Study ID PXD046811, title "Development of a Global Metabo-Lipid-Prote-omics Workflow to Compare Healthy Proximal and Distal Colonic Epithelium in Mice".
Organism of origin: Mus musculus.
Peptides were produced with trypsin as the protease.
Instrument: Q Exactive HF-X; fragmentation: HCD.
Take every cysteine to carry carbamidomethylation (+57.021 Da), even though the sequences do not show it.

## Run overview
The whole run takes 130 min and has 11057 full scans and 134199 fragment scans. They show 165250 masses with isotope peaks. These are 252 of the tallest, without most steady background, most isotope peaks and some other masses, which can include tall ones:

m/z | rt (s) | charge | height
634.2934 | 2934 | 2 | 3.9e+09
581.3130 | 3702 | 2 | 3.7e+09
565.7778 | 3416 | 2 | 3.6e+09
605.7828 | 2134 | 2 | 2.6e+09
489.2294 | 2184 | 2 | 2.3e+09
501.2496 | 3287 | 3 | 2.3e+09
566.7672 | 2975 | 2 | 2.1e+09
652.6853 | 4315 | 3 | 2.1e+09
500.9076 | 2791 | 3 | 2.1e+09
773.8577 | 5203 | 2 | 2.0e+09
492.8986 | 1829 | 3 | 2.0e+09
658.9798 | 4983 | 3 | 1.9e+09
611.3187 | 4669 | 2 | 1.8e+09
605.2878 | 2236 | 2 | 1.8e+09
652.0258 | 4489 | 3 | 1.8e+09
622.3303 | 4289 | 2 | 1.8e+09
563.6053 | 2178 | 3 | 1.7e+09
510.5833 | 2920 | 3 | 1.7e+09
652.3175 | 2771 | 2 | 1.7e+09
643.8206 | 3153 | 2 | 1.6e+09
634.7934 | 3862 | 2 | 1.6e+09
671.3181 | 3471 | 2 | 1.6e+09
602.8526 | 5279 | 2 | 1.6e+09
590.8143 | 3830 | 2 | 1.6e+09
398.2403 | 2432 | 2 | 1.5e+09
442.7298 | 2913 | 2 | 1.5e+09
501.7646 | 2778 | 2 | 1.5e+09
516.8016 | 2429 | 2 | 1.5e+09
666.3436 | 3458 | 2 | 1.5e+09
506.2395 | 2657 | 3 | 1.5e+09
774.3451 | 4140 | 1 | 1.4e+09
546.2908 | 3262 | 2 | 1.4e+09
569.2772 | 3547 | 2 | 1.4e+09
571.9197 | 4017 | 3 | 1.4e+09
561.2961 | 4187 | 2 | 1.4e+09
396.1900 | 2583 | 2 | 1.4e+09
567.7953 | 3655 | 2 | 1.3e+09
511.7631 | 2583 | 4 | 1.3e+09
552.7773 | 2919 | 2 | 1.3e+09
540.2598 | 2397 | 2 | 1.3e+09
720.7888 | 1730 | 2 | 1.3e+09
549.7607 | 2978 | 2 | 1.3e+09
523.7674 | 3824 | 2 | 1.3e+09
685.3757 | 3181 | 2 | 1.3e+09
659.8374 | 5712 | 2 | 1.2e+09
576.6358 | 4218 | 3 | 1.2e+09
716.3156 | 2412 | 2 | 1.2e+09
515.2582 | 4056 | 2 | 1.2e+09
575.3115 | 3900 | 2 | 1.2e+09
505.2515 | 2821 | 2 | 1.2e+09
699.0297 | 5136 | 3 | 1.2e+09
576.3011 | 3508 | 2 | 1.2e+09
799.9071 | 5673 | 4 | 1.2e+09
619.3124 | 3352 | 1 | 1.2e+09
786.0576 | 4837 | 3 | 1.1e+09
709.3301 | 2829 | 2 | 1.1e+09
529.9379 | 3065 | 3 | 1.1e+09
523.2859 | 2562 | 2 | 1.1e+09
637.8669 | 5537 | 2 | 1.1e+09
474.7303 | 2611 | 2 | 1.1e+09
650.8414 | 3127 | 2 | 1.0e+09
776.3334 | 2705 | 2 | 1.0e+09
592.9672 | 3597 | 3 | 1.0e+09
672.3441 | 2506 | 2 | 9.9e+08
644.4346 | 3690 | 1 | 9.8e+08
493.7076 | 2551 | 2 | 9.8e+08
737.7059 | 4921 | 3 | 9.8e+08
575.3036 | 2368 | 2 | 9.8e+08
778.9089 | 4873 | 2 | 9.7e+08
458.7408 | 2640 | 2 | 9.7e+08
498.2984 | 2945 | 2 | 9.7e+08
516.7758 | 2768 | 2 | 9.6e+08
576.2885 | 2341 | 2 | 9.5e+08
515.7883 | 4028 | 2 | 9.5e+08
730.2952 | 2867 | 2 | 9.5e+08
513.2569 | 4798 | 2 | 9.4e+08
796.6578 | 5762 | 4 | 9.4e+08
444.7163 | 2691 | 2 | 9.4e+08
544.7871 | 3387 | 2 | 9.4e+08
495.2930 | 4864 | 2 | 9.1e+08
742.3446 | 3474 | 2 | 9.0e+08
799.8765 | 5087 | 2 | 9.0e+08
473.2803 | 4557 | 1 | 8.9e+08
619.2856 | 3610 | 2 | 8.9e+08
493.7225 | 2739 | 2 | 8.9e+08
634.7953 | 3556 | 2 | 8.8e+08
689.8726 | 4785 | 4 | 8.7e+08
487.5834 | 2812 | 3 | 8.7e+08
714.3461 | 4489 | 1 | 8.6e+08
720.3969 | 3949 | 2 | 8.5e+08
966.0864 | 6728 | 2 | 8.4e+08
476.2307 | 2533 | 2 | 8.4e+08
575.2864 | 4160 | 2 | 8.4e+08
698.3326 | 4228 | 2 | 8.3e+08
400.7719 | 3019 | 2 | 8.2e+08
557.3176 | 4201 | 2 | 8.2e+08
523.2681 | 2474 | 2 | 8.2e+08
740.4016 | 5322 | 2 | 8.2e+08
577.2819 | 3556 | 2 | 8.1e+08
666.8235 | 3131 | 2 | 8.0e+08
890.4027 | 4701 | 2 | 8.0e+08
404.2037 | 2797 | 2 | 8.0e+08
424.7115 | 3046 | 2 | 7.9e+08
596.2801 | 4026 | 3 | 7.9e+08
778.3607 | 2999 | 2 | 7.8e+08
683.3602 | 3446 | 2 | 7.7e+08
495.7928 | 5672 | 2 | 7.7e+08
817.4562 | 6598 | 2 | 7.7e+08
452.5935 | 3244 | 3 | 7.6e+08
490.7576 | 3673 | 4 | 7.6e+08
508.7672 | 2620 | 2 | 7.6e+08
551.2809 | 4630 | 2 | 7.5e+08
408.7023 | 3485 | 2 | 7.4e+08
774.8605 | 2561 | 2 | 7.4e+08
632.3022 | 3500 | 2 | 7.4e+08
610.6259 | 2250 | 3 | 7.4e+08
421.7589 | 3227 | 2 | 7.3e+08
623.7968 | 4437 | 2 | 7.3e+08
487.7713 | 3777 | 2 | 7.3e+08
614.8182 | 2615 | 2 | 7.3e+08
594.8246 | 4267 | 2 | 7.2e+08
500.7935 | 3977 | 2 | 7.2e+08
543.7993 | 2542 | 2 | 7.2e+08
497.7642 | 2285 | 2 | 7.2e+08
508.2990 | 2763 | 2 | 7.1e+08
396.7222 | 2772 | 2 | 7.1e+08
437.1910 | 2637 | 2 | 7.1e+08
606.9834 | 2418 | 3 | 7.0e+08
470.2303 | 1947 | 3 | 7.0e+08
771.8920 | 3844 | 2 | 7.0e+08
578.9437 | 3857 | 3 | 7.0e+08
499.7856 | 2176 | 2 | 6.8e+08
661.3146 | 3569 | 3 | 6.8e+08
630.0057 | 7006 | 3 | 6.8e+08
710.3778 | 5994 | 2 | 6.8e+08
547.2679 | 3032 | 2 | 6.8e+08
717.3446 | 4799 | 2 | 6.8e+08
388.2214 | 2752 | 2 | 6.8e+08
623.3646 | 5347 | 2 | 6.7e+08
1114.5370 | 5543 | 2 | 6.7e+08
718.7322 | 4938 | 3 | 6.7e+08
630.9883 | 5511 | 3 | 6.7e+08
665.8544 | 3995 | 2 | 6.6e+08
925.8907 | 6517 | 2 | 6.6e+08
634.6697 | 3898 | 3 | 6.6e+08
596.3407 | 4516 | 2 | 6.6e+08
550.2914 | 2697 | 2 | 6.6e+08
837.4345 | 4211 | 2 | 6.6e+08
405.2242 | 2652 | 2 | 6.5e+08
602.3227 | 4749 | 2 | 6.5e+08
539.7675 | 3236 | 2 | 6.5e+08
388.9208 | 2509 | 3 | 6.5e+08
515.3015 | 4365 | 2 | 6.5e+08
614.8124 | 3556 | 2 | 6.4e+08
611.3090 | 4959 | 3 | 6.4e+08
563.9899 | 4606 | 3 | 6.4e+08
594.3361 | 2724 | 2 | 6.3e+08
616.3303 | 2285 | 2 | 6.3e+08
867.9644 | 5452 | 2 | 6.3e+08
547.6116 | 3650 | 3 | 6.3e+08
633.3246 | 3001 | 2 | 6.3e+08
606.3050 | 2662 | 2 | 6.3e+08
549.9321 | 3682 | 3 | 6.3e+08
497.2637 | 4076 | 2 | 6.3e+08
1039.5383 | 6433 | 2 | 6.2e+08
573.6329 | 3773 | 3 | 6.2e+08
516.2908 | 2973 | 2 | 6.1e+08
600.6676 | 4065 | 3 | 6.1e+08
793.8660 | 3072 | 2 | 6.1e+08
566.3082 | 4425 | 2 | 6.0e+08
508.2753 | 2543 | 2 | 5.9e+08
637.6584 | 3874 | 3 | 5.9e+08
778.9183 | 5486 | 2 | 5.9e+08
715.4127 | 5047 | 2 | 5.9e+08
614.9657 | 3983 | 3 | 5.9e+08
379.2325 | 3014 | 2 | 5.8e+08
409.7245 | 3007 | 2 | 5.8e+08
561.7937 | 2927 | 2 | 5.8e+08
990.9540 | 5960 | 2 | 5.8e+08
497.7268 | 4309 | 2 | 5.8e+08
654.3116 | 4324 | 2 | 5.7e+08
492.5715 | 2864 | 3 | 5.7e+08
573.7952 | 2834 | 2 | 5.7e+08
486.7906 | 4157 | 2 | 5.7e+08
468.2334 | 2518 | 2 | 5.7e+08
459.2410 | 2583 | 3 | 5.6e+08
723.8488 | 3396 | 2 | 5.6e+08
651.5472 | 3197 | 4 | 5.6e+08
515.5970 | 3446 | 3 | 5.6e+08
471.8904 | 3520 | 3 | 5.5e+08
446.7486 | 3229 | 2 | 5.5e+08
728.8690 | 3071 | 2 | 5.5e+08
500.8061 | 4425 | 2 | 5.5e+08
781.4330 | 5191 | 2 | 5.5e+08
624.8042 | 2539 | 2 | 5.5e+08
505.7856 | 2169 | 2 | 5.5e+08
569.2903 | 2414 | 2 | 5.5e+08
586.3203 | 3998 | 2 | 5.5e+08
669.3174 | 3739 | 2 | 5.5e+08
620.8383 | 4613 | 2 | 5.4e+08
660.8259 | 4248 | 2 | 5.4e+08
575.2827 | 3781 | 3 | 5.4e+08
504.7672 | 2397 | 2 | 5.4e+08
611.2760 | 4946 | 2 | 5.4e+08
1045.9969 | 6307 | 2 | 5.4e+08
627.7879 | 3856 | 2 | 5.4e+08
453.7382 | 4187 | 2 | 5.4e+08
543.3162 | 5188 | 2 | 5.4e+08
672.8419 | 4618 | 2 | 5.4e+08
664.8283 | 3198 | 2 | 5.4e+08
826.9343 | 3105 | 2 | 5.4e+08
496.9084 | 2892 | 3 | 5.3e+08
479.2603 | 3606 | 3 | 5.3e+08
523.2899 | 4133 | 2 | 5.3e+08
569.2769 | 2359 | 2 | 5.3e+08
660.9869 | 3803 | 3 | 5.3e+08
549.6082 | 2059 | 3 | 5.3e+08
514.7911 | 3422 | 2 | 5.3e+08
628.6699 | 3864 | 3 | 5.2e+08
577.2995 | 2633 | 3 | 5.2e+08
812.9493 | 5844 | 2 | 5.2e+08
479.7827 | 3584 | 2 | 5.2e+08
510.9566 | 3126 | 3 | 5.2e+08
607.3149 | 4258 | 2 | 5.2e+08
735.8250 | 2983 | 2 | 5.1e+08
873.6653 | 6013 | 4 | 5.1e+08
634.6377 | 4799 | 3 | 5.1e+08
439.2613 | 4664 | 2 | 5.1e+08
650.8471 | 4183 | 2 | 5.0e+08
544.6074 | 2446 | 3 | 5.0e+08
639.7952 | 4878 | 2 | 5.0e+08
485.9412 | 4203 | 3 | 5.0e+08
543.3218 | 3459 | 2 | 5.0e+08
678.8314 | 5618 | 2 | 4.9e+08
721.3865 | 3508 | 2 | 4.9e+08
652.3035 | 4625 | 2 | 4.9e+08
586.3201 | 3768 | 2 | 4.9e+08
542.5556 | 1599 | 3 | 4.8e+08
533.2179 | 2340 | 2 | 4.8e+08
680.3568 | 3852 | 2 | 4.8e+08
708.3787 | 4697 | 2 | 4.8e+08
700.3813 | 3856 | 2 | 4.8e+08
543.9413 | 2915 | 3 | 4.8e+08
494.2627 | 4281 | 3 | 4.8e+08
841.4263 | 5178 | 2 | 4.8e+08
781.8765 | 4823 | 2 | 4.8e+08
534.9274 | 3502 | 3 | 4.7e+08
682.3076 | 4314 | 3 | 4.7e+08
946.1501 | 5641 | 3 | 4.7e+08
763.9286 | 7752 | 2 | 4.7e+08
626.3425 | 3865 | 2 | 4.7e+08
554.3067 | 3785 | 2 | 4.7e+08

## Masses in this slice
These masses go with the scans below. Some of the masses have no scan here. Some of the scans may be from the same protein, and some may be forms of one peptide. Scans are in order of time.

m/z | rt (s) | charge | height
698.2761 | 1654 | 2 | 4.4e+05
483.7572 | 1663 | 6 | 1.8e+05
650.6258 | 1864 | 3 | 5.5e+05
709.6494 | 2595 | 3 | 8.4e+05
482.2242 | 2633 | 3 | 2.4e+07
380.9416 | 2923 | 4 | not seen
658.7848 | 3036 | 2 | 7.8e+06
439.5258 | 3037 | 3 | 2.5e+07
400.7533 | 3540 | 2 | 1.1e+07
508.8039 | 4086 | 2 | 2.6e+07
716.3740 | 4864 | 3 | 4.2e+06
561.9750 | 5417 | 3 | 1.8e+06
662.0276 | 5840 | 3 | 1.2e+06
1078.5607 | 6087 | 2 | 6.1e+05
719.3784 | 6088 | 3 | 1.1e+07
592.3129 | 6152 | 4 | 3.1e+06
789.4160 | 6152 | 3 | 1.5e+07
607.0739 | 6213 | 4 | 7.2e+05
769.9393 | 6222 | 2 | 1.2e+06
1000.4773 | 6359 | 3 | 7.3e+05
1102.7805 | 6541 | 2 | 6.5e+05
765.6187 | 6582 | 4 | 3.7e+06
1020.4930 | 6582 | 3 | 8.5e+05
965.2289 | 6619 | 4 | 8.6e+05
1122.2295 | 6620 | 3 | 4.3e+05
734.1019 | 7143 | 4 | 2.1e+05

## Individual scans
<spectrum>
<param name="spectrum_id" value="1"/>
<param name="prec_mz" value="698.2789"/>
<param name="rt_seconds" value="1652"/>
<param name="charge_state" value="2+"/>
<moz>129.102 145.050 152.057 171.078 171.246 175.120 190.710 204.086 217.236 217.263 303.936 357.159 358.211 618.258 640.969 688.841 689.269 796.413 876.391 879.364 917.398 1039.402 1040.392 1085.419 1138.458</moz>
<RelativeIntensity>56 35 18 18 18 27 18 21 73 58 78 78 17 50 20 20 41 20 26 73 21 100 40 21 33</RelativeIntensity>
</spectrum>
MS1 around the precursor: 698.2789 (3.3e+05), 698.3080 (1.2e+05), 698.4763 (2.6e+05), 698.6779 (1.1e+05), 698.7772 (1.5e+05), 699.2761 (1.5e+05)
Candidate: CPVCSQECAER 0.99
Source protein: Transcription intermediary factor 1-alpha (Trim24, Q64127)
Fragment assignments: 175.120 -> y(1) | 879.364 -> y(7) | 1039.402 -> y(8) | 1138.458 -> y(9) | 618.258 -> y(10)^2 | 357.159 -> b(3) | 689.269 -> p-18^2

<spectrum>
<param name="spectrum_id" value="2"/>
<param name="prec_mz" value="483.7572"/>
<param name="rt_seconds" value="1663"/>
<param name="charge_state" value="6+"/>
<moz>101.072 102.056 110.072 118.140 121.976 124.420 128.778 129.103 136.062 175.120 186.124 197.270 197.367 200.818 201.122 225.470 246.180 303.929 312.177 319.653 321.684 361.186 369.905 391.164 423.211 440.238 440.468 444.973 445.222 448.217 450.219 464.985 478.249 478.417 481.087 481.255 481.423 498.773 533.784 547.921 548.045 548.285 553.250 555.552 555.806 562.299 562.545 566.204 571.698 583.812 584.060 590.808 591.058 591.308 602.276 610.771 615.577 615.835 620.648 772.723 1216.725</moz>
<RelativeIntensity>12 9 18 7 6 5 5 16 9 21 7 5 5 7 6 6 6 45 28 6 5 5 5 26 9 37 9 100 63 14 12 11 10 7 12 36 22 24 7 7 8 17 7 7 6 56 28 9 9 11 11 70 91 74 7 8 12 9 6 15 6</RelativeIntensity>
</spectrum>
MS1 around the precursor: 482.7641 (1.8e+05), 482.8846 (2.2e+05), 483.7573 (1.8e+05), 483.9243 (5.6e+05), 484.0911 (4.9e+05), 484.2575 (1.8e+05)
Candidate: unknown

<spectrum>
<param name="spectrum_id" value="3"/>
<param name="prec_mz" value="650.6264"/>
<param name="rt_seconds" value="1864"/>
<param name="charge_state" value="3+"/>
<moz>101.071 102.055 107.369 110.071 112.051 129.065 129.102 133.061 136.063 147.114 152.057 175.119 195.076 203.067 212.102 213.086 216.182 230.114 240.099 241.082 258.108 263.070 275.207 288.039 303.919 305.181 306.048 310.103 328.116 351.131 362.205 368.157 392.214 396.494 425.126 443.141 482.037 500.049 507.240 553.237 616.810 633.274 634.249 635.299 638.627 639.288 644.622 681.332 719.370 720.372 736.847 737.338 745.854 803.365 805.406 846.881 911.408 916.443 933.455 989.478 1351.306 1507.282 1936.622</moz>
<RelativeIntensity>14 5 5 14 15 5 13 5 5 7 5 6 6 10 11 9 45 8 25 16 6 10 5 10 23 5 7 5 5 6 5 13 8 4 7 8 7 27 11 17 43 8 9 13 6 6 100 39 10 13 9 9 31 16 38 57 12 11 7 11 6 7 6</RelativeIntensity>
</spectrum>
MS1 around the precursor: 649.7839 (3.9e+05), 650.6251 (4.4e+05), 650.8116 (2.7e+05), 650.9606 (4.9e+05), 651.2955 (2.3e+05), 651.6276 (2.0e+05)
Candidate: QESDEESRPQNTNYPR 0.99
Source protein: Transcription intermediary factor 1-alpha (Trim24, Q64127)
Fragment assignments: 175.119 -> y(1) | 989.478 -> y(8) | 616.810 -> y(10)^2 | 681.332 -> y(11)^2 | 745.854 -> y(12)^2 | 803.365 -> y(13)^2 | 846.881 -> y(14)^2 | 911.408 -> y(15)^2 | 258.108 -> b(2) | 736.847 -> y(12)-18^2 | 737.338 -> y(12)-17^2 | 240.099 -> b(2)-18 | 241.082 -> b(2)-17 | 328.116 -> b(3)-17 | 443.141 -> b(4)-17 | 101.071 -> a(1) | 230.114 -> a(2) | 644.622 -> p-18^3 | 203.067 -> internal-SD | 102.055 -> immonium E

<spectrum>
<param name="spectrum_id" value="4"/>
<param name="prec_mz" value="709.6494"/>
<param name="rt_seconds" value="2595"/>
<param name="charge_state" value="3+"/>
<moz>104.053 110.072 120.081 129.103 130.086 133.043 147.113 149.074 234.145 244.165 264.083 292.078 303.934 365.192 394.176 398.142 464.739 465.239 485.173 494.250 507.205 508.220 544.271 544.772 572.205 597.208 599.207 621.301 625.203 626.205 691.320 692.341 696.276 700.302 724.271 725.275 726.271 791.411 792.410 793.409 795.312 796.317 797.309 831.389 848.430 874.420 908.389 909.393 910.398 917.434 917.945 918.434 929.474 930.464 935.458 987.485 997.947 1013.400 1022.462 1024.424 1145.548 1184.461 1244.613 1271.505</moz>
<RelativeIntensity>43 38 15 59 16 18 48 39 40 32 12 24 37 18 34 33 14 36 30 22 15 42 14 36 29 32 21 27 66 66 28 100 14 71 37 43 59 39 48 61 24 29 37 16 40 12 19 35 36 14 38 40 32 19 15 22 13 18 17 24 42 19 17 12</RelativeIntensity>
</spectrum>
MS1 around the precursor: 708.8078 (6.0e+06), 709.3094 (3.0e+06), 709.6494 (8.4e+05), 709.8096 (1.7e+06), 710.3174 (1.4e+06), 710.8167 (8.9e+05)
Candidate: MCSSSDTLVSEGEENQKPK via the M+1 peak 0.90
Source protein: Protein FAM83B (Fam83b, Q0VBM2)
Fragment assignments: 147.113 -> y(1) | 244.165 -> y(2) | 929.474 -> y(8) | 465.239 -> y(8)^2 | 1145.548 -> y(10) | 1244.613 -> y(11) | 874.420 -> y(16)^2 | 917.945 -> y(17)^2 | 997.947 -> y(18)^2 | 292.078 -> b(2) | 129.103 -> y(1)-18 | 130.086 -> y(1)-17 | 264.083 -> a(2) | 104.053 -> immonium M | 133.043 -> immonium C(cam)

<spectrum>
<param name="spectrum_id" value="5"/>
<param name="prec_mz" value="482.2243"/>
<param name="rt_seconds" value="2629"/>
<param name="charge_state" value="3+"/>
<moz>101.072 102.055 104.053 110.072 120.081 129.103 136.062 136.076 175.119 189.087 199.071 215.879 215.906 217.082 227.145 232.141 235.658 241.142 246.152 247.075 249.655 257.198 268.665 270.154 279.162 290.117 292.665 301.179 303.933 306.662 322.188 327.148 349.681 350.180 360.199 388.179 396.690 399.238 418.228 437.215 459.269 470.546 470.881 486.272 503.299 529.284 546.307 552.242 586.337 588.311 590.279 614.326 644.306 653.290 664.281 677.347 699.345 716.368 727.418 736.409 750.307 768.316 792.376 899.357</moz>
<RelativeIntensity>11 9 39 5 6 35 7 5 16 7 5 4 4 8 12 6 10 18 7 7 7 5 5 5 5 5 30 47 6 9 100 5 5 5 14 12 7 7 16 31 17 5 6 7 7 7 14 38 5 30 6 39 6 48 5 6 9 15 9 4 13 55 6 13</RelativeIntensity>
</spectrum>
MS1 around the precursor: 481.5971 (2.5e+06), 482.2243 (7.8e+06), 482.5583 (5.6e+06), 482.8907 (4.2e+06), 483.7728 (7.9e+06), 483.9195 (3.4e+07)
Candidate: KKTGMMDTDDFR 0.99
Source protein: F-actin cross-linking protein (Actn1, A1BN54)
Fragment assignments: 175.119 -> y(1) | 322.188 -> y(2) | 437.215 -> y(3) | 552.242 -> y(4) | 653.290 -> y(5) | 327.148 -> y(5)^2 | 768.316 -> y(6) | 899.357 -> y(7) | 257.198 -> b(2) | 129.103 -> b(2)^2 | 546.307 -> b(5) | 677.347 -> b(6) | 792.376 -> b(7) | 396.690 -> b(7)^2 | 750.307 -> y(6)-18 | 529.284 -> b(5)-17 | 388.179 -> b(7)-17^2 | 189.087 -> internal-DT-28 | 199.071 -> internal-DT-18 | 217.082 -> internal-DT | 247.075 -> internal-MD | 290.117 -> internal-TGM | 104.053 -> immonium M | 120.081 -> immonium F
Probable second peptide in the scan: RLESQLQEVQGR/3 at m/z 481.60, with 232.141 -> y(2) | 360.199 -> y(3) | 399.238 -> b(3) | 459.269 -> y(4) | 588.311 -> y(5) | 614.326 -> b(5) | 716.368 -> y(6)

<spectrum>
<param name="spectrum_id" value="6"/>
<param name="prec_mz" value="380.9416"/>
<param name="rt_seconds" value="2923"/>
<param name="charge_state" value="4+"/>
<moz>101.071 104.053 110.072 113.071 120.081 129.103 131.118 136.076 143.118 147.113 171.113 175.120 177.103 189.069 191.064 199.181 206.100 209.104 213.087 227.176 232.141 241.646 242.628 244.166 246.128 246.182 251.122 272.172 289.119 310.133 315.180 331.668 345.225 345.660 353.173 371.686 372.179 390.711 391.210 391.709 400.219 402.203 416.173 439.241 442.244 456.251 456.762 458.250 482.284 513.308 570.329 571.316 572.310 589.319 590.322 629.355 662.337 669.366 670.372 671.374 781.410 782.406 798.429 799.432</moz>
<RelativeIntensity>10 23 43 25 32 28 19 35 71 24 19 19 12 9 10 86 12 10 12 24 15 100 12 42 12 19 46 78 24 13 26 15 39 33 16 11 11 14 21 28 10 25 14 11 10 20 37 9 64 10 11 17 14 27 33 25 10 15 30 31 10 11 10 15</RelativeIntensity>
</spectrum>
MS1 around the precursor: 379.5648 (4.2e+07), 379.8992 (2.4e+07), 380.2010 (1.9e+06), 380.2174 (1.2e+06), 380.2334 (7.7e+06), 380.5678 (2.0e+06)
Candidate: HACHALLYAPDPR 0.99
Source protein: U8 snoRNA-decapping enzyme (Nudt16, Q6P3D0)
Fragment assignments: 175.120 -> y(1) | 272.172 -> y(2) | 242.628 -> y(4)^2 | 209.104 -> b(2) | 289.119 -> b(5)^2 | 345.660 -> b(6)^2 | 402.203 -> b(7)^2 | 110.072 -> immonium H | 136.076 -> immonium Y

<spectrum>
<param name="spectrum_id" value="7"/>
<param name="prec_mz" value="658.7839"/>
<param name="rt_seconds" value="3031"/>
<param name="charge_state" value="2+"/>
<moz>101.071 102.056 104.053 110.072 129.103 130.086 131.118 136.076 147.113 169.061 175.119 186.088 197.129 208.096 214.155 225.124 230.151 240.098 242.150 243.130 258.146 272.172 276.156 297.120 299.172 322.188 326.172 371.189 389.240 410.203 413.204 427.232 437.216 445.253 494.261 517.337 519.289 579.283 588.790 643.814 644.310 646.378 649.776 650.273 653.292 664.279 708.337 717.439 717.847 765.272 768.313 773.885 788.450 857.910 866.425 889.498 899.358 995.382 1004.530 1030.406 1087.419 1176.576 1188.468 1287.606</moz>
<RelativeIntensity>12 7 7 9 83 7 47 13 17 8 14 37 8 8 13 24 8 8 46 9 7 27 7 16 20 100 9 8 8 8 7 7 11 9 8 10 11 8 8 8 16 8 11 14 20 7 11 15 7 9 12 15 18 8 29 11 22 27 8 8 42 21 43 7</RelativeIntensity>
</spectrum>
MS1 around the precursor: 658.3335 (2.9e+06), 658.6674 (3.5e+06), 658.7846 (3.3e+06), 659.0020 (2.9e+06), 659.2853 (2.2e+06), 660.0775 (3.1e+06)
Against scan 5, the neutral mass is about 128.10 Da lighter. Shared peaks include that scan's y(1), y(2), y(3), y(5), y(6) and y(7). Moved by the same mass: that scan's b(7) to 664.279 (b(6) here).
Candidate: KTGMMDTDDFR 0.99
Source protein: F-actin cross-linking protein (Actn1, A1BN54)
Fragment assignments: 175.119 -> y(1) | 322.188 -> y(2) | 437.216 -> y(3) | 653.292 -> y(5) | 768.313 -> y(6) | 899.358 -> y(7) | 1030.406 -> y(8) | 1087.419 -> y(9) | 1188.468 -> y(10) | 230.151 -> b(2) | 664.279 -> b(6) | 995.382 -> b(9) | 649.776 -> p-18^2 | 650.273 -> p-17^2 | 104.053 -> immonium M
Probable second peptide in the scan: LQGQLEQGDDTAAEKLEK/3 at m/z 658.33, with 147.113 -> y(1) | 242.150 -> b(2) | 276.156 -> y(2) | 299.172 -> b(3) | 389.240 -> y(3) | 427.232 -> b(4) | 517.337 -> y(4) | 646.378 -> y(5) | 788.450 -> y(7) | 889.498 -> y(8) | 1004.530 -> y(9) | 1176.576 -> y(11)

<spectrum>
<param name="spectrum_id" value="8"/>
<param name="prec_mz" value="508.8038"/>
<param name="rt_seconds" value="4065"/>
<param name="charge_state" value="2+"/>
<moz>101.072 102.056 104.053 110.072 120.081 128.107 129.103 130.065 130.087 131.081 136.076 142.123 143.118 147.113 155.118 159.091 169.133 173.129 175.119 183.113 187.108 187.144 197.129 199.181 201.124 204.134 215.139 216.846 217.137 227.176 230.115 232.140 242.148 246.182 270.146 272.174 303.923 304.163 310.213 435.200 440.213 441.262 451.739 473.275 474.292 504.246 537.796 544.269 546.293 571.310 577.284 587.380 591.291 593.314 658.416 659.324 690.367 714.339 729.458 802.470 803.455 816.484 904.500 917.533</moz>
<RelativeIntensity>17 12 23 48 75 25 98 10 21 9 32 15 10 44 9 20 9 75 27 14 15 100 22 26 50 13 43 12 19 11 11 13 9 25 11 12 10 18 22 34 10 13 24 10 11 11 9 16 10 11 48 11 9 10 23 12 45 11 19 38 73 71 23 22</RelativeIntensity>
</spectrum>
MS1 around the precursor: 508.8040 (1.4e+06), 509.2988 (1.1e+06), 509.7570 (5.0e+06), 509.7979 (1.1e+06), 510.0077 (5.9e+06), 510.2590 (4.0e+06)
Candidate: VTSAALDLVK 0.99
Source protein: Phospholipid transfer protein (Pltp, P55065)
Fragment assignments: 147.113 -> y(1) | 246.182 -> y(2) | 474.292 -> y(4) | 587.380 -> y(5) | 658.416 -> y(6) | 729.458 -> y(7) | 816.484 -> y(8) | 917.533 -> y(9) | 201.124 -> b(2) | 129.103 -> y(1)-18 | 130.087 -> y(1)-17 | 183.113 -> b(2)-18 | 270.146 -> b(3)-18 | 173.129 -> a(2) | 230.115 -> internal-SAA

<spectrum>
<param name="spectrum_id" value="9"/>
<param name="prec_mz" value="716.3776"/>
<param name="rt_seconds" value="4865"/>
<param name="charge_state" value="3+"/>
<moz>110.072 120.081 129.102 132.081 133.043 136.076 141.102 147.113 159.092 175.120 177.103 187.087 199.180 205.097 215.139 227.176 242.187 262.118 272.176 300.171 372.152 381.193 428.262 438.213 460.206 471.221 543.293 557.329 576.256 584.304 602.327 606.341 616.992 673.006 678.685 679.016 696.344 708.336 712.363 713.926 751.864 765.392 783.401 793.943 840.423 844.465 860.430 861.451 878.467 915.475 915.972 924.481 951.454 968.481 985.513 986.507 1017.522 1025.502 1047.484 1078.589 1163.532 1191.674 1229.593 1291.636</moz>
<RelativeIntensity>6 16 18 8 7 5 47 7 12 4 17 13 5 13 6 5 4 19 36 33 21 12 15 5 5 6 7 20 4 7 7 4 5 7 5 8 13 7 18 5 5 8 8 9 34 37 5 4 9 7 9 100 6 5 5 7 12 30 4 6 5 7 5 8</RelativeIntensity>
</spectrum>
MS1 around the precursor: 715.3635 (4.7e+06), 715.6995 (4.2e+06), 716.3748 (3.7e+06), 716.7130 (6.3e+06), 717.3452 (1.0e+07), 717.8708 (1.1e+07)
Candidate: LWCTCFRPELVKPALEK 0.90
Source protein: Aldo-keto reductase family 1 member C13 (Akr1c13, Q8VC28)
Fragment assignments: 147.113 -> y(1) | 557.329 -> y(5) | 713.926 -> y(12)^2 | 793.943 -> y(13)^2 | 844.465 -> y(14)^2 | 924.481 -> y(15)^2 | 1017.522 -> y(16)^2 | 678.685 -> y(16)^3 | 300.171 -> b(2) | 460.206 -> b(3) | 129.102 -> y(1)-18 | 915.475 -> y(15)-18^2 | 915.972 -> y(15)-17^2 | 272.176 -> a(2) | 120.081 -> immonium F | 133.043 -> immonium C(cam) | 159.092 -> immonium W | 679.016 -> y(16)^3 isotope
Probable second peptide in the scan: GFGFGQGAGALVHSE/2 at m/z 717.34, with 205.097 -> b(2) | 262.118 -> b(3) | 372.152 -> y(3) | 471.221 -> y(4) | 584.304 -> y(5) | 712.363 -> y(7) | 783.401 -> y(8) | 840.423 -> y(9) | 968.481 -> y(10) | 1025.502 -> y(11) | 1229.593 -> y(13)

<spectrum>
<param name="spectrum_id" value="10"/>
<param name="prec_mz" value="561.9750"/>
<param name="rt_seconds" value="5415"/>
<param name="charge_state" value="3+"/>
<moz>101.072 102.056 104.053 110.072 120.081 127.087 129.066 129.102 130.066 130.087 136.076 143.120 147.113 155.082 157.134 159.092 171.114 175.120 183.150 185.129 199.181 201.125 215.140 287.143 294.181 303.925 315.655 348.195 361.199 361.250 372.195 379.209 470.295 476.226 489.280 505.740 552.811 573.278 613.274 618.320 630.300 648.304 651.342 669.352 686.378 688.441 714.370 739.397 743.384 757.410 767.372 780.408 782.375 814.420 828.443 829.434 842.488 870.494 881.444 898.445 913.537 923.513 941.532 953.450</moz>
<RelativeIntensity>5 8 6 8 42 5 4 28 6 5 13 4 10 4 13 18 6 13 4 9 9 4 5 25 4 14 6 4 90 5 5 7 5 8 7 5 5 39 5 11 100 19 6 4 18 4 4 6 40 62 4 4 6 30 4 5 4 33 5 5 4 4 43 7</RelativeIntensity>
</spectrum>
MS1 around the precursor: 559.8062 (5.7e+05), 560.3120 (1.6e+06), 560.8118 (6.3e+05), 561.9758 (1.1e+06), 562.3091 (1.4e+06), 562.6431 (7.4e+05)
Candidate: KVELSEALALGPDWR 0.99
Source protein: U8 snoRNA-decapping enzyme (Nudt16, Q6P3D0)
Fragment assignments: 175.120 -> y(1) | 361.199 -> y(2) | 476.226 -> y(3) | 573.278 -> y(4) | 287.143 -> y(4)^2 | 630.300 -> y(5) | 315.655 -> y(5)^2 | 743.384 -> y(6) | 372.195 -> y(6)^2 | 814.420 -> y(7) | 470.295 -> b(4) | 686.378 -> b(6) | 757.410 -> b(7) | 379.209 -> b(7)^2 | 870.494 -> b(8) | 941.532 -> b(9) | 613.274 -> y(5)-17 | 669.352 -> b(6)-17 | 739.397 -> b(7)-18 | 923.513 -> b(9)-18 | 913.537 -> a(9) | 127.087 -> internal-GP-28 | 143.120 -> internal-LG-28 | 155.082 -> internal-GP | 157.134 -> internal-AL-28 | 171.114 -> internal-LG | 185.129 -> internal-AL | 201.125 -> internal-LS | 102.056 -> immonium E | 159.092 -> immonium W

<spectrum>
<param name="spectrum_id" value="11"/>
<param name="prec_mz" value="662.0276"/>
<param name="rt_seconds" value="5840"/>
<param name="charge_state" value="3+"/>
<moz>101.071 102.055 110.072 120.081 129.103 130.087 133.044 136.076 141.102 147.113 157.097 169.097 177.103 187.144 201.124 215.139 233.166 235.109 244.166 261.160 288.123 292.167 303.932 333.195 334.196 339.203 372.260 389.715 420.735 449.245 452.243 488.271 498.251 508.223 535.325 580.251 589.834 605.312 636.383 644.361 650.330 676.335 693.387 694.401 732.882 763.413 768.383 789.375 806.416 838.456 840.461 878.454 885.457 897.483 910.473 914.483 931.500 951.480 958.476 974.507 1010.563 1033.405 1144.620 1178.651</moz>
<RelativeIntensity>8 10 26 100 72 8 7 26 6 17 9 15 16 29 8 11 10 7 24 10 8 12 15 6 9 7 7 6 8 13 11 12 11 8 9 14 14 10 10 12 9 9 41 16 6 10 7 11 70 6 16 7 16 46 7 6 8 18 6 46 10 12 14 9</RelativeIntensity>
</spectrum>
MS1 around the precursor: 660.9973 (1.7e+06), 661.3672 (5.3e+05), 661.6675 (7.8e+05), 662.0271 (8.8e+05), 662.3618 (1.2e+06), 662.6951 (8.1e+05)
Candidate: (+43.01)-LNDGHLIPALGFGTYKPK 0.90
Source protein: Aldo-keto reductase family 1 member C13 (Akr1c13, Q8VC28)
Fragment assignments: 147.113 -> y(1) | 244.166 -> y(2) | 372.260 -> y(3) | 535.325 -> y(4) | 693.387 -> y(6) | 840.461 -> y(7) | 420.735 -> y(7)^2 | 897.483 -> y(8) | 449.245 -> y(8)^2 | 1010.563 -> y(9) | 1178.651 -> y(11) | 589.834 -> y(11)^2 | 914.483 -> y(17)^2 | 157.097 -> b(1) | 580.251 -> b(5) | 806.416 -> b(7) | 452.243 -> b(8)^2 | 974.507 -> b(9) | 1144.620 -> b(11) | 130.087 -> y(1)-17 | 694.401 -> y(13)-17^2 | 885.457 -> b(8)-18 | 910.473 -> b(17)-18^2 | 129.103 -> a(1) | 141.102 -> internal-PA-28 | 169.097 -> internal-PA | 292.167 -> internal-YK | 339.203 -> internal-PALG | 110.072 -> immonium H | 120.081 -> immonium F | 136.076 -> immonium Y

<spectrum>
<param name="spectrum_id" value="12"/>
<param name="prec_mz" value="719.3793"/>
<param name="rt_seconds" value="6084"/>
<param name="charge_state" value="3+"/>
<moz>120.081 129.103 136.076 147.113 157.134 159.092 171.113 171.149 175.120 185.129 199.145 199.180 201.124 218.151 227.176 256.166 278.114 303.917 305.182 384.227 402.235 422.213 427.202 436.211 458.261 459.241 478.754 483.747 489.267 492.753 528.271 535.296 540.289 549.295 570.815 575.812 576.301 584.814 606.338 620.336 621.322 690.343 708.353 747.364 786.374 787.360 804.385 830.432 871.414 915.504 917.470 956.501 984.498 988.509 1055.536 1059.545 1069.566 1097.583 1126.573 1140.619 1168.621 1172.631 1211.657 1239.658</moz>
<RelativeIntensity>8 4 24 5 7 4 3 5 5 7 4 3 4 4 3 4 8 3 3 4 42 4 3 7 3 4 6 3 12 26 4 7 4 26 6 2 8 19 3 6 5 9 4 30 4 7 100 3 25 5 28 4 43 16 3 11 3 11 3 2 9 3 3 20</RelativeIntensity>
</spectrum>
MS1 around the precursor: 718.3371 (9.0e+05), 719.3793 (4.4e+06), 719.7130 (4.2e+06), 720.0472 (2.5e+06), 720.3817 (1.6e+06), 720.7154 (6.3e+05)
Candidate: MRYVASYLLAALGGNSSPSAK 0.99
Source protein: Large ribosomal subunit protein P2 (Rplp2, P99027)
Fragment assignments: 147.113 -> y(1) | 218.151 -> y(2) | 305.182 -> y(3) | 402.235 -> y(4) | 489.267 -> y(5) | 576.301 -> y(6) | 690.343 -> y(7) | 747.364 -> y(8) | 804.385 -> y(9) | 917.470 -> y(10) | 459.241 -> y(10)^2 | 988.509 -> y(11) | 1059.545 -> y(12) | 1172.631 -> y(13) | 621.322 -> b(5) | 708.353 -> b(6) | 871.414 -> b(7) | 436.211 -> b(7)^2 | 984.498 -> b(8) | 492.753 -> b(8)^2 | 1097.583 -> b(9) | 549.295 -> b(9)^2 | 1168.621 -> b(10) | 584.814 -> b(10)^2 | 1239.658 -> b(11) | 620.336 -> b(11)^2 | 129.103 -> y(1)-18 | 201.124 -> y(2)-17 | 384.227 -> y(4)-18 | 786.374 -> y(9)-18 | 787.360 -> y(9)-17 | 427.202 -> b(7)-18^2 | 483.747 -> b(8)-18^2 | 540.289 -> b(9)-18^2 | 575.812 -> b(10)-18^2 | 956.501 -> a(8) | 1140.619 -> a(10) | 1211.657 -> a(11) | 157.134 -> internal-LA-28 | 171.113 -> internal-VA | 185.129 -> internal-LA | 199.180 -> internal-LL-28 | 227.176 -> internal-LL | 256.166 -> internal-LAA | 136.076 -> immonium Y

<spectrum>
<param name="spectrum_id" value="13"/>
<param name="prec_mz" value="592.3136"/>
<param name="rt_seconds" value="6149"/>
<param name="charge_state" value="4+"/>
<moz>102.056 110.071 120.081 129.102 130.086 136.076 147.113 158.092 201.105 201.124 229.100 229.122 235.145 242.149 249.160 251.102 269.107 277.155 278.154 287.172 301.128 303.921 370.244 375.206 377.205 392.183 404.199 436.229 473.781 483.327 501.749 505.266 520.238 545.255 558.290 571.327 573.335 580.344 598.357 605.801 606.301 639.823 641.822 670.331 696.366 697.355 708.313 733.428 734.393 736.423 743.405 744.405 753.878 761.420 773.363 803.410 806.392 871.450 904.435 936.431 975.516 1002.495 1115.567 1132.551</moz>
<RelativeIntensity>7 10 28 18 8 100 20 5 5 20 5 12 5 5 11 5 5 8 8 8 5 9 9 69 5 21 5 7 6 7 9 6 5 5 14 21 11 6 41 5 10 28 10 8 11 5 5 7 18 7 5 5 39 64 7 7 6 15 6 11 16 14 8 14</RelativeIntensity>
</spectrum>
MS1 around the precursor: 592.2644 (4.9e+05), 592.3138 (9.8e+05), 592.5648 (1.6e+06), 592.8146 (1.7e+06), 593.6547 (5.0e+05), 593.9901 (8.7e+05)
Candidate: KLQLDYVDLYIMHYPVPMK 0.99
Source protein: Aldo-keto reductase family 1 member C13 (Akr1c13, Q8VC28)
Fragment assignments: 147.113 -> y(1) | 278.154 -> y(2) | 375.206 -> y(3) | 571.327 -> y(5) | 734.393 -> y(6) | 871.450 -> y(7) | 436.229 -> y(7)^2 | 1002.495 -> y(8) | 501.749 -> y(8)^2 | 1115.567 -> y(9) | 558.290 -> y(9)^2 | 639.823 -> y(10)^2 | 696.366 -> y(11)^2 | 753.878 -> y(12)^2 | 803.410 -> y(13)^2 | 370.244 -> b(3) | 483.327 -> b(4) | 598.357 -> b(5) | 761.420 -> b(6) | 975.516 -> b(8) | 129.102 -> y(1)-18 | 130.086 -> y(1)-17 | 580.344 -> b(5)-18 | 743.405 -> b(6)-18 | 733.428 -> a(6) | 201.105 -> internal-PM-28 | 229.100 -> internal-PM | 242.149 -> internal-LQ | 249.160 -> internal-LY-28 | 269.107 -> internal-MH | 277.155 -> internal-LY | 301.128 -> internal-HY | 392.183 -> internal-LDY | 505.266 -> internal-DLYI | 520.238 -> internal-QLDY | 545.255 -> internal-YIMH | 110.071 -> immonium H | 136.076 -> immonium Y

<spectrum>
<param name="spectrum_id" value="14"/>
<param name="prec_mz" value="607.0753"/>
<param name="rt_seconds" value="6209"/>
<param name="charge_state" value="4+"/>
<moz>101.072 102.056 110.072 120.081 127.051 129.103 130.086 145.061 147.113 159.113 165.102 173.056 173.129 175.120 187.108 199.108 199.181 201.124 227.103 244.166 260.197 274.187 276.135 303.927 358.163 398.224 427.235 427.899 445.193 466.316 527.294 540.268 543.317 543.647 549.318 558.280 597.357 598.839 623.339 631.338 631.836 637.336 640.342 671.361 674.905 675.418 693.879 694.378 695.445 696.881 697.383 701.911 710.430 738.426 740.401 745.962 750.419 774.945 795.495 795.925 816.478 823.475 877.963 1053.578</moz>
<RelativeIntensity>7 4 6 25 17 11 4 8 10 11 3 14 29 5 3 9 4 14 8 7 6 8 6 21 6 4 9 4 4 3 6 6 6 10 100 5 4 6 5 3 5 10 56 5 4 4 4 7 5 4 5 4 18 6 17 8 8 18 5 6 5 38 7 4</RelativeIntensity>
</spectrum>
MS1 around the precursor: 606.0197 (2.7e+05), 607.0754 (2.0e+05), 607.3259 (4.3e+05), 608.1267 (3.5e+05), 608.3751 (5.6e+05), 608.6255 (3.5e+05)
Candidate: SLEDLIFQSLPENASHKLEVR 0.99
Source protein: Arginyl-tRNA--protein transferase 1 (Ate1, Q9Z2A5)
Fragment assignments: 175.120 -> y(1) | 274.187 -> y(2) | 1053.578 -> y(9) | 527.294 -> y(9)^2 | 640.342 -> y(11)^2 | 427.235 -> y(11)^3 | 696.881 -> y(12)^2 | 740.401 -> y(13)^2 | 877.963 -> y(15)^2 | 623.339 -> y(16)^3 | 201.124 -> b(2) | 445.193 -> b(4) | 558.280 -> b(5) | 671.361 -> b(6) | 631.338 -> y(11)-18^2 | 540.268 -> b(5)-18 | 173.129 -> a(2) | 358.163 -> internal-LED | 101.072 -> immonium Q | 102.056 -> immonium E | 110.072 -> immonium H | 120.081 -> immonium F | 631.836 -> y(11)-18^2 isotope | 697.383 -> y(12)^2 isotope

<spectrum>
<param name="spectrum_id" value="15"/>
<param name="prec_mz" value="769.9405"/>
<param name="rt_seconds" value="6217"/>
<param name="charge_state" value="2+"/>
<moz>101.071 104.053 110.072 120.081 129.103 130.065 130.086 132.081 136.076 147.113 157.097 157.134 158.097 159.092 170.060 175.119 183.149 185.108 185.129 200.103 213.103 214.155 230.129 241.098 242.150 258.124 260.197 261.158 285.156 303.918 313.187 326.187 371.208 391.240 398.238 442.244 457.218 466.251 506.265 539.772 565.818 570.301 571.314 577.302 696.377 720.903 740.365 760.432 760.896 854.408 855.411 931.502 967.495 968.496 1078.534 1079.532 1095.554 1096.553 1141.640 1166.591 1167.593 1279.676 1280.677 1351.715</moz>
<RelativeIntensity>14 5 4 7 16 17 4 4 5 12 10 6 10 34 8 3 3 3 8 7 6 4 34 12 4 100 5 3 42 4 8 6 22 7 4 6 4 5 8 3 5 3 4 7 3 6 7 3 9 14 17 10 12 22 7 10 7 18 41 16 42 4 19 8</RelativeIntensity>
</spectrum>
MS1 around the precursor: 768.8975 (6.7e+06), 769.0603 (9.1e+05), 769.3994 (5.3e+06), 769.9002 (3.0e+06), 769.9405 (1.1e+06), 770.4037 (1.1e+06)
Candidate: GVQIPLPEGINFVR 0.90
Source protein: Phospholipid transfer protein (Pltp, P55065)
Fragment assignments: 175.119 -> y(1) | 931.502 -> y(8) | 466.251 -> y(8)^2 | 1141.640 -> y(10) | 157.097 -> b(2) | 285.156 -> b(3) | 398.238 -> b(4) | 129.103 -> a(2) | 101.071 -> immonium Q | 120.081 -> immonium F
Probable second peptide in the scan: WAIAQLNYADMLK/2 at m/z 768.90, with 147.113 -> y(1) | 258.124 -> b(2) | 260.197 -> y(2) | 371.208 -> b(3) | 391.240 -> y(3) | 442.244 -> b(4) | 506.265 -> y(4) | 570.301 -> b(5) | 577.302 -> y(5) | 740.365 -> y(6) | 854.408 -> y(7) | 967.495 -> y(8) | 1095.554 -> y(9) | 1166.591 -> y(10) | 1279.676 -> y(11)

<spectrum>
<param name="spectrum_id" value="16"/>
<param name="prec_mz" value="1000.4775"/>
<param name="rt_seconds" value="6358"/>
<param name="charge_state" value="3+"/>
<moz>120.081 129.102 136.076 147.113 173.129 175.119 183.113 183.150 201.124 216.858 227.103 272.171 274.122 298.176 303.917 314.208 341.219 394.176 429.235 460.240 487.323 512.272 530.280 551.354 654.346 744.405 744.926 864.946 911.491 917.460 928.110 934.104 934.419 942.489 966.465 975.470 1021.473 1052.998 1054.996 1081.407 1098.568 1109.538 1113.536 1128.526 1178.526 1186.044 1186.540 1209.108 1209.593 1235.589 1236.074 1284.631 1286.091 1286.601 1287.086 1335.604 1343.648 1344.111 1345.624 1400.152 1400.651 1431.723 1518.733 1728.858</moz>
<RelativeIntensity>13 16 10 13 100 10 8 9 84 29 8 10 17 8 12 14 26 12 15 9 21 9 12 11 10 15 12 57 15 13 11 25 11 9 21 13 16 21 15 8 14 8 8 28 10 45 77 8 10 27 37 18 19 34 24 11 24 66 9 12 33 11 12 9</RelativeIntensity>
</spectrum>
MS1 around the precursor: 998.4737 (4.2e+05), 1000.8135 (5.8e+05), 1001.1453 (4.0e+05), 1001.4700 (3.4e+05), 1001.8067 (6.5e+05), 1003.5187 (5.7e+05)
Candidate: SLLDTVDFCDTWERLEECKDAGLVK 0.90
Source protein: Aldo-keto reductase family 1 member C13 (Akr1c13, Q8VC28)
Fragment assignments: 147.113 -> y(1) | 487.323 -> y(5) | 917.460 -> y(15)^2 | 1054.996 -> y(17)^2 | 1128.526 -> y(18)^2 | 1186.044 -> y(19)^2 | 1235.589 -> y(20)^2 | 1286.091 -> y(21)^2 | 1400.152 -> y(23)^2 | 201.124 -> b(2) | 314.208 -> b(3) | 429.235 -> b(4) | 530.280 -> b(5) | 129.102 -> y(1)-18 | 966.465 -> y(16)-17^2 | 183.113 -> b(2)-18 | 512.272 -> b(5)-18 | 173.129 -> a(2) | 341.219 -> internal-AGLV | 120.081 -> immonium F | 1186.540 -> y(19)^2 isotope | 1286.601 -> y(21)^2 isotope | 1400.651 -> y(23)^2 isotope

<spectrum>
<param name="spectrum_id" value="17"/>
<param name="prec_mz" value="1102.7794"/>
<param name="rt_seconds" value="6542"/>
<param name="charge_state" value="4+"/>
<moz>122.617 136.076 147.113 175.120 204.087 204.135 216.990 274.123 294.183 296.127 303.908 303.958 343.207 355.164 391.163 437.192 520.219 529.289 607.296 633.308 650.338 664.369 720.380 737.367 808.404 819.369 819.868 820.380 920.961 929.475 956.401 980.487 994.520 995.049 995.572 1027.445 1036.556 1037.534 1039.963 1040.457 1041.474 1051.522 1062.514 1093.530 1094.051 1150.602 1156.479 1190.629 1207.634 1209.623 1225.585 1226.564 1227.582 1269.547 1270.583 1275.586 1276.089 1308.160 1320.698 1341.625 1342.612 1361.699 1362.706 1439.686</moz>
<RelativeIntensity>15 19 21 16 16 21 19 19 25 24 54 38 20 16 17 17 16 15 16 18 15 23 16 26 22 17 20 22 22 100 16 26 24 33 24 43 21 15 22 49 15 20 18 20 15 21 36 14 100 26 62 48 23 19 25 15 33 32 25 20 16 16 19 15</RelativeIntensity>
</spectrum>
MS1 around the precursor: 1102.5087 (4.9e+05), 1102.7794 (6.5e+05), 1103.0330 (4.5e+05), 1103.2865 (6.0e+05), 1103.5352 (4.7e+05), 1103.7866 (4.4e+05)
Candidate: unassigned

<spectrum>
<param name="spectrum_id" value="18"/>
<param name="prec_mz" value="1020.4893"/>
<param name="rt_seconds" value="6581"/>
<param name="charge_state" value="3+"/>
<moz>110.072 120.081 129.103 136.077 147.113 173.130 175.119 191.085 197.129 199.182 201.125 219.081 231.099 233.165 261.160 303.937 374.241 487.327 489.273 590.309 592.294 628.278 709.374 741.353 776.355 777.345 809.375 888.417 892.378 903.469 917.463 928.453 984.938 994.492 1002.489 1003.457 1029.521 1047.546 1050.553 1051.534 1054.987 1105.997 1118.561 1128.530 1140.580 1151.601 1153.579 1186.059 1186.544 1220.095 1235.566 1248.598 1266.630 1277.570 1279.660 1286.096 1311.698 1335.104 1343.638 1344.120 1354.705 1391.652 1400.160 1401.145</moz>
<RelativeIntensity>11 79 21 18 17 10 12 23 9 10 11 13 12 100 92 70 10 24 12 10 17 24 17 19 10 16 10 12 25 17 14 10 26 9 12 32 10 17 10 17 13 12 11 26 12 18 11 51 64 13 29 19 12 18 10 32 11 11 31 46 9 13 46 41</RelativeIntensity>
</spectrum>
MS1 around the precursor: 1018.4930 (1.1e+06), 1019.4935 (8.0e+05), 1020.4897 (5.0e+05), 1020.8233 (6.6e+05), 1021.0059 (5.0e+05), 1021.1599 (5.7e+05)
Candidate: FLLDTVDFCDTWERLEECKDAGLVK 0.90
Source protein: a variant or close relative of Aldo-keto reductase family 1 member C13 (Akr1c13, Q8VC28)
Fragment assignments: 147.113 -> y(1) | 487.327 -> y(5) | 709.374 -> y(12)^2 | 917.463 -> y(15)^2 | 1054.987 -> y(17)^2 | 1128.530 -> y(18)^2 | 1186.059 -> y(19)^2 | 1235.566 -> y(20)^2 | 1286.096 -> y(21)^2 | 1400.160 -> y(23)^2 | 261.160 -> b(2) | 374.241 -> b(3) | 489.273 -> b(4) | 590.309 -> b(5) | 129.103 -> y(1)-18 | 1002.489 -> y(9)-17 | 1277.570 -> y(21)-17^2 | 1335.104 -> y(22)-17^2 | 1391.652 -> y(23)-17^2 | 233.165 -> a(2) | 173.130 -> internal-TV-28 | 201.125 -> internal-TV | 120.081 -> immonium F

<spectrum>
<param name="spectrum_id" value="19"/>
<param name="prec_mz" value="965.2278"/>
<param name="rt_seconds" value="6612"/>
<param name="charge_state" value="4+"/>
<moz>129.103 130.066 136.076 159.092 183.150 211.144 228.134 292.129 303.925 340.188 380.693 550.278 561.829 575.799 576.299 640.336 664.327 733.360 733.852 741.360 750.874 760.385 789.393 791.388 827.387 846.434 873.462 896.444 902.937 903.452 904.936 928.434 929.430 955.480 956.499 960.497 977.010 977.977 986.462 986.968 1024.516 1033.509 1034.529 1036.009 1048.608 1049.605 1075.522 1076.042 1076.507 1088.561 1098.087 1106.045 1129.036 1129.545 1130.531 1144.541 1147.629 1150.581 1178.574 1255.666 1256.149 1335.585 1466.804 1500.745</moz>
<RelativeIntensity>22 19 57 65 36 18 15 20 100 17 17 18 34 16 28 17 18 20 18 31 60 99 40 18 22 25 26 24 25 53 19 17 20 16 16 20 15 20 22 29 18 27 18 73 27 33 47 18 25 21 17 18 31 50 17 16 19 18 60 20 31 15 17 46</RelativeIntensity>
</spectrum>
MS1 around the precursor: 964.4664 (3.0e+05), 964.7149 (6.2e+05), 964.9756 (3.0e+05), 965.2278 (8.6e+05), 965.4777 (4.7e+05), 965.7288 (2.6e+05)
Candidate: YKGQYRPSDLLCPETYVWVPIEQCLPSLDNSK via the M+2 peak 0.90
Source protein: Arginyl-tRNA--protein transferase 1 (Ate1, Q9Z2A5)
Fragment assignments: 576.299 -> y(5) | 760.385 -> y(7) | 380.693 -> y(7)^2 | 873.462 -> y(8) | 1033.509 -> y(9) | 1500.745 -> y(13) | 750.874 -> y(13)^2 | 1024.516 -> y(17)^2 | 741.360 -> b(12)^2 | 904.936 -> b(15)^2 | 986.462 -> b(16)^2 | 1036.009 -> b(17)^2 | 1129.036 -> b(18)^2 | 1178.574 -> b(19)^2 | 129.103 -> y(1)-18 | 1144.541 -> y(10)-17 | 791.388 -> y(14)-18^2 | 1130.531 -> y(19)-18^2 | 340.188 -> internal-PIE | 136.076 -> immonium Y | 159.092 -> immonium W | 986.968 -> b(16)^2 isotope | 1129.545 -> b(18)^2 isotope

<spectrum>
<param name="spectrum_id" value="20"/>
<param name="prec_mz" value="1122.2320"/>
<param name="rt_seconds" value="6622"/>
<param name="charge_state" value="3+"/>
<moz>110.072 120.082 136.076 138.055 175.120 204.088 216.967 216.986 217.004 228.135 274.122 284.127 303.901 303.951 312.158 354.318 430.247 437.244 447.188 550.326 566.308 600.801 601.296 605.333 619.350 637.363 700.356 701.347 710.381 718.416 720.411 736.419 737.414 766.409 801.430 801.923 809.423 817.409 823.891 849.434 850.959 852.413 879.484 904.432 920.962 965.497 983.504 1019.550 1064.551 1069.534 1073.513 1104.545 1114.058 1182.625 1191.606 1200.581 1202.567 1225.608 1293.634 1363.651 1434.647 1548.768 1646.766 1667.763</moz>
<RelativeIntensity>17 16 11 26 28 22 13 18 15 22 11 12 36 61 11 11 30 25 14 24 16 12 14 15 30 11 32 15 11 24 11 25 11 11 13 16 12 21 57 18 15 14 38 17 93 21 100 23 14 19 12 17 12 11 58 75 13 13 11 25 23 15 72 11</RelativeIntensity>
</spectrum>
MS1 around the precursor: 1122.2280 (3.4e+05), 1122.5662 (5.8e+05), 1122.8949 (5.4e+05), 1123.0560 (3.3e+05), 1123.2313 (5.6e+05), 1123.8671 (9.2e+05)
Candidate: LDDKDLPSVPPLELSVPADYPAQSPMWIDR 0.90
Source protein: Mediator of RNA polymerase II transcription subunit 15 (Med15, Q924H2)
Fragment assignments: 175.120 -> y(1) | 817.409 -> y(6) | 904.432 -> y(7) | 1200.581 -> y(10) | 600.801 -> y(10)^2 | 1363.651 -> y(11) | 1646.766 -> y(14) | 823.891 -> y(14)^2 | 1191.606 -> y(21)^2 | 700.356 -> b(6) | 983.504 -> b(9) | 710.381 -> b(13)^2 | 965.497 -> b(9)-18 | 801.430 -> b(15)-18^2 | 801.923 -> b(15)-17^2 | 850.959 -> b(16)-18^2 | 284.127 -> internal-PAD | 437.244 -> internal-PPLE | 447.188 -> internal-PADY | 550.326 -> internal-PPLEL | 637.363 -> internal-PPLELS | 136.076 -> immonium Y

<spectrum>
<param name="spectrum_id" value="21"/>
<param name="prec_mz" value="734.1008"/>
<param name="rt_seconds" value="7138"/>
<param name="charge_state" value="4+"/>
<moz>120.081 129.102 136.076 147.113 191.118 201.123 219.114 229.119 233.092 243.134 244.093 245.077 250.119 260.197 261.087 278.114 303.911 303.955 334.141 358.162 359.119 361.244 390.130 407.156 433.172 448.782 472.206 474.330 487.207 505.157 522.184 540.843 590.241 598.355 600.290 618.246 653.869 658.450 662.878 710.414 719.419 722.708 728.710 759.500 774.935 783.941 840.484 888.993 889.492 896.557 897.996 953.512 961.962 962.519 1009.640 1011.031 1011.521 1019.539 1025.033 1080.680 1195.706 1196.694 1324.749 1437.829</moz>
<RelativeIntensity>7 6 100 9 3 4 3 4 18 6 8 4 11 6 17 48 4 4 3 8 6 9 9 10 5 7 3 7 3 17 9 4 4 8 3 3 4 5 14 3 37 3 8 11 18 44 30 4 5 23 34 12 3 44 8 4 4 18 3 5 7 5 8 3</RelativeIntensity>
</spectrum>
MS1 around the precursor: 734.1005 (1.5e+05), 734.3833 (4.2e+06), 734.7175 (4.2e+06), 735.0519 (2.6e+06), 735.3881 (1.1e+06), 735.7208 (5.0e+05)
Candidate: FADIYMASLSCLLNYDVHHTFYPR 0.45
Source protein: 5'-nucleotidase domain-containing protein 3 (Nt5dc3, Q3UHB1), if the peptide is right
Fragment assignments: 219.114 -> b(2) | 334.141 -> b(3) | 191.118 -> a(2) | 120.081 -> immonium F | 136.076 -> immonium Y
Probable second peptide in the scan: YNEDLELEDAIHTAILTLK/3 at m/z 734.38, with 147.113 -> y(1) | 260.197 -> y(2) | 278.114 -> b(2) | 361.244 -> y(3) | 407.156 -> b(3) | 474.330 -> y(4) | 522.184 -> b(4) | 658.450 -> y(6) | 759.500 -> y(7) | 896.557 -> y(8) | 1009.640 -> y(9) | 1080.680 -> y(10) | 1195.706 -> y(11) | 1324.749 -> y(12) | 1437.829 -> y(13)

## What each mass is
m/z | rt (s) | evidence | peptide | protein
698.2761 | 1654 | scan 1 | CPVCSQECAER | Trim24
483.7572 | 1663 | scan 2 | unlabelled | -
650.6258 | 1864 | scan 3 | QESDEESRPQNTNYPR | Trim24
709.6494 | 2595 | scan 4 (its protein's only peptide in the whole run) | MCSSSDTLVSEGEENQKPK via the M+1 peak | Fam83b (rests on one peptide)
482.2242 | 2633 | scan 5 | KKTGMMDTDDFR | Actn1
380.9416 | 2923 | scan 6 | HACHALLYAPDPR | Nudt16
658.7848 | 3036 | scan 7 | KTGMMDTDDFR | Actn1
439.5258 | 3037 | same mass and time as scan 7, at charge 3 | KTGMMDTDDFR | Actn1
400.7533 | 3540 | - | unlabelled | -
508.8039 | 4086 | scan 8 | VTSAALDLVK | Pltp
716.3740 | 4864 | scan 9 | LWCTCFRPELVKPALEK | Akr1c13
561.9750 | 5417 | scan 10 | KVELSEALALGPDWR | Nudt16
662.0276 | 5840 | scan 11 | (+43.01)-LNDGHLIPALGFGTYKPK | Akr1c13
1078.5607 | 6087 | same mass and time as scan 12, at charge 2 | MRYVASYLLAALGGNSSPSAK | Rplp2
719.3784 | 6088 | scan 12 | MRYVASYLLAALGGNSSPSAK | Rplp2
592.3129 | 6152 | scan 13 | KLQLDYVDLYIMHYPVPMK | Akr1c13
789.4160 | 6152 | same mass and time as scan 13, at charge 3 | KLQLDYVDLYIMHYPVPMK | Akr1c13
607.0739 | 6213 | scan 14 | SLEDLIFQSLPENASHKLEVR | Ate1
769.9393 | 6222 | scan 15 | GVQIPLPEGINFVR | Pltp
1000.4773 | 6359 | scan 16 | SLLDTVDFCDTWERLEECKDAGLVK | Akr1c13
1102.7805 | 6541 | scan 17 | unlabelled | -
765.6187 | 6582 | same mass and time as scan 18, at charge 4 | FLLDTVDFCDTWERLEECKDAGLVK | a variant or close relative of Akr1c13
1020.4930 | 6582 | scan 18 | FLLDTVDFCDTWERLEECKDAGLVK | a variant or close relative of Akr1c13
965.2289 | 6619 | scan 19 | YKGQYRPSDLLCPETYVWVPIEQCLPSLDNSK via the M+2 peak | Ate1
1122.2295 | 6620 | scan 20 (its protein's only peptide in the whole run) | LDDKDLPSVPPLELSVPADYPAQSPMWIDR | Med15 (rests on one peptide)
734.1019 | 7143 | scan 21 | FADIYMASLSCLLNYDVHHTFYPR (only a guess) | Nt5dc3, if the peptide is right

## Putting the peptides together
- Scans 1 and 3: 2 peptides of Transcription intermediary factor 1-alpha (Trim24, Q64127). These scans cover residues 127-137 and 743-758 of its 1051 residues.
- Scans 5 and 7: 2 peptides of F-actin cross-linking protein (Actn1, A1BN54). These scans cover residues 761-772 of its 887 residues.
- Scans 6 and 10: 2 peptides of U8 snoRNA-decapping enzyme (Nudt16, Q6P3D0). These scans cover residues 6-33 of its 195 residues.
- Scans 8 and 15: 2 peptides of Phospholipid transfer protein (Pltp, P55065). These scans cover residues 26-35 and 433-446 of its 493 residues.
- Scans 9, 11, 13, 16 and 18: 5 peptides of Aldo-keto reductase family 1 member C13 (Akr1c13, Q8VC28) or of its close relatives.
- Scans 14 and 19: 2 peptides of Arginyl-tRNA--protein transferase 1 (Ate1, Q9Z2A5). These scans cover residues 251-271 and 416-447 of its 516 residues.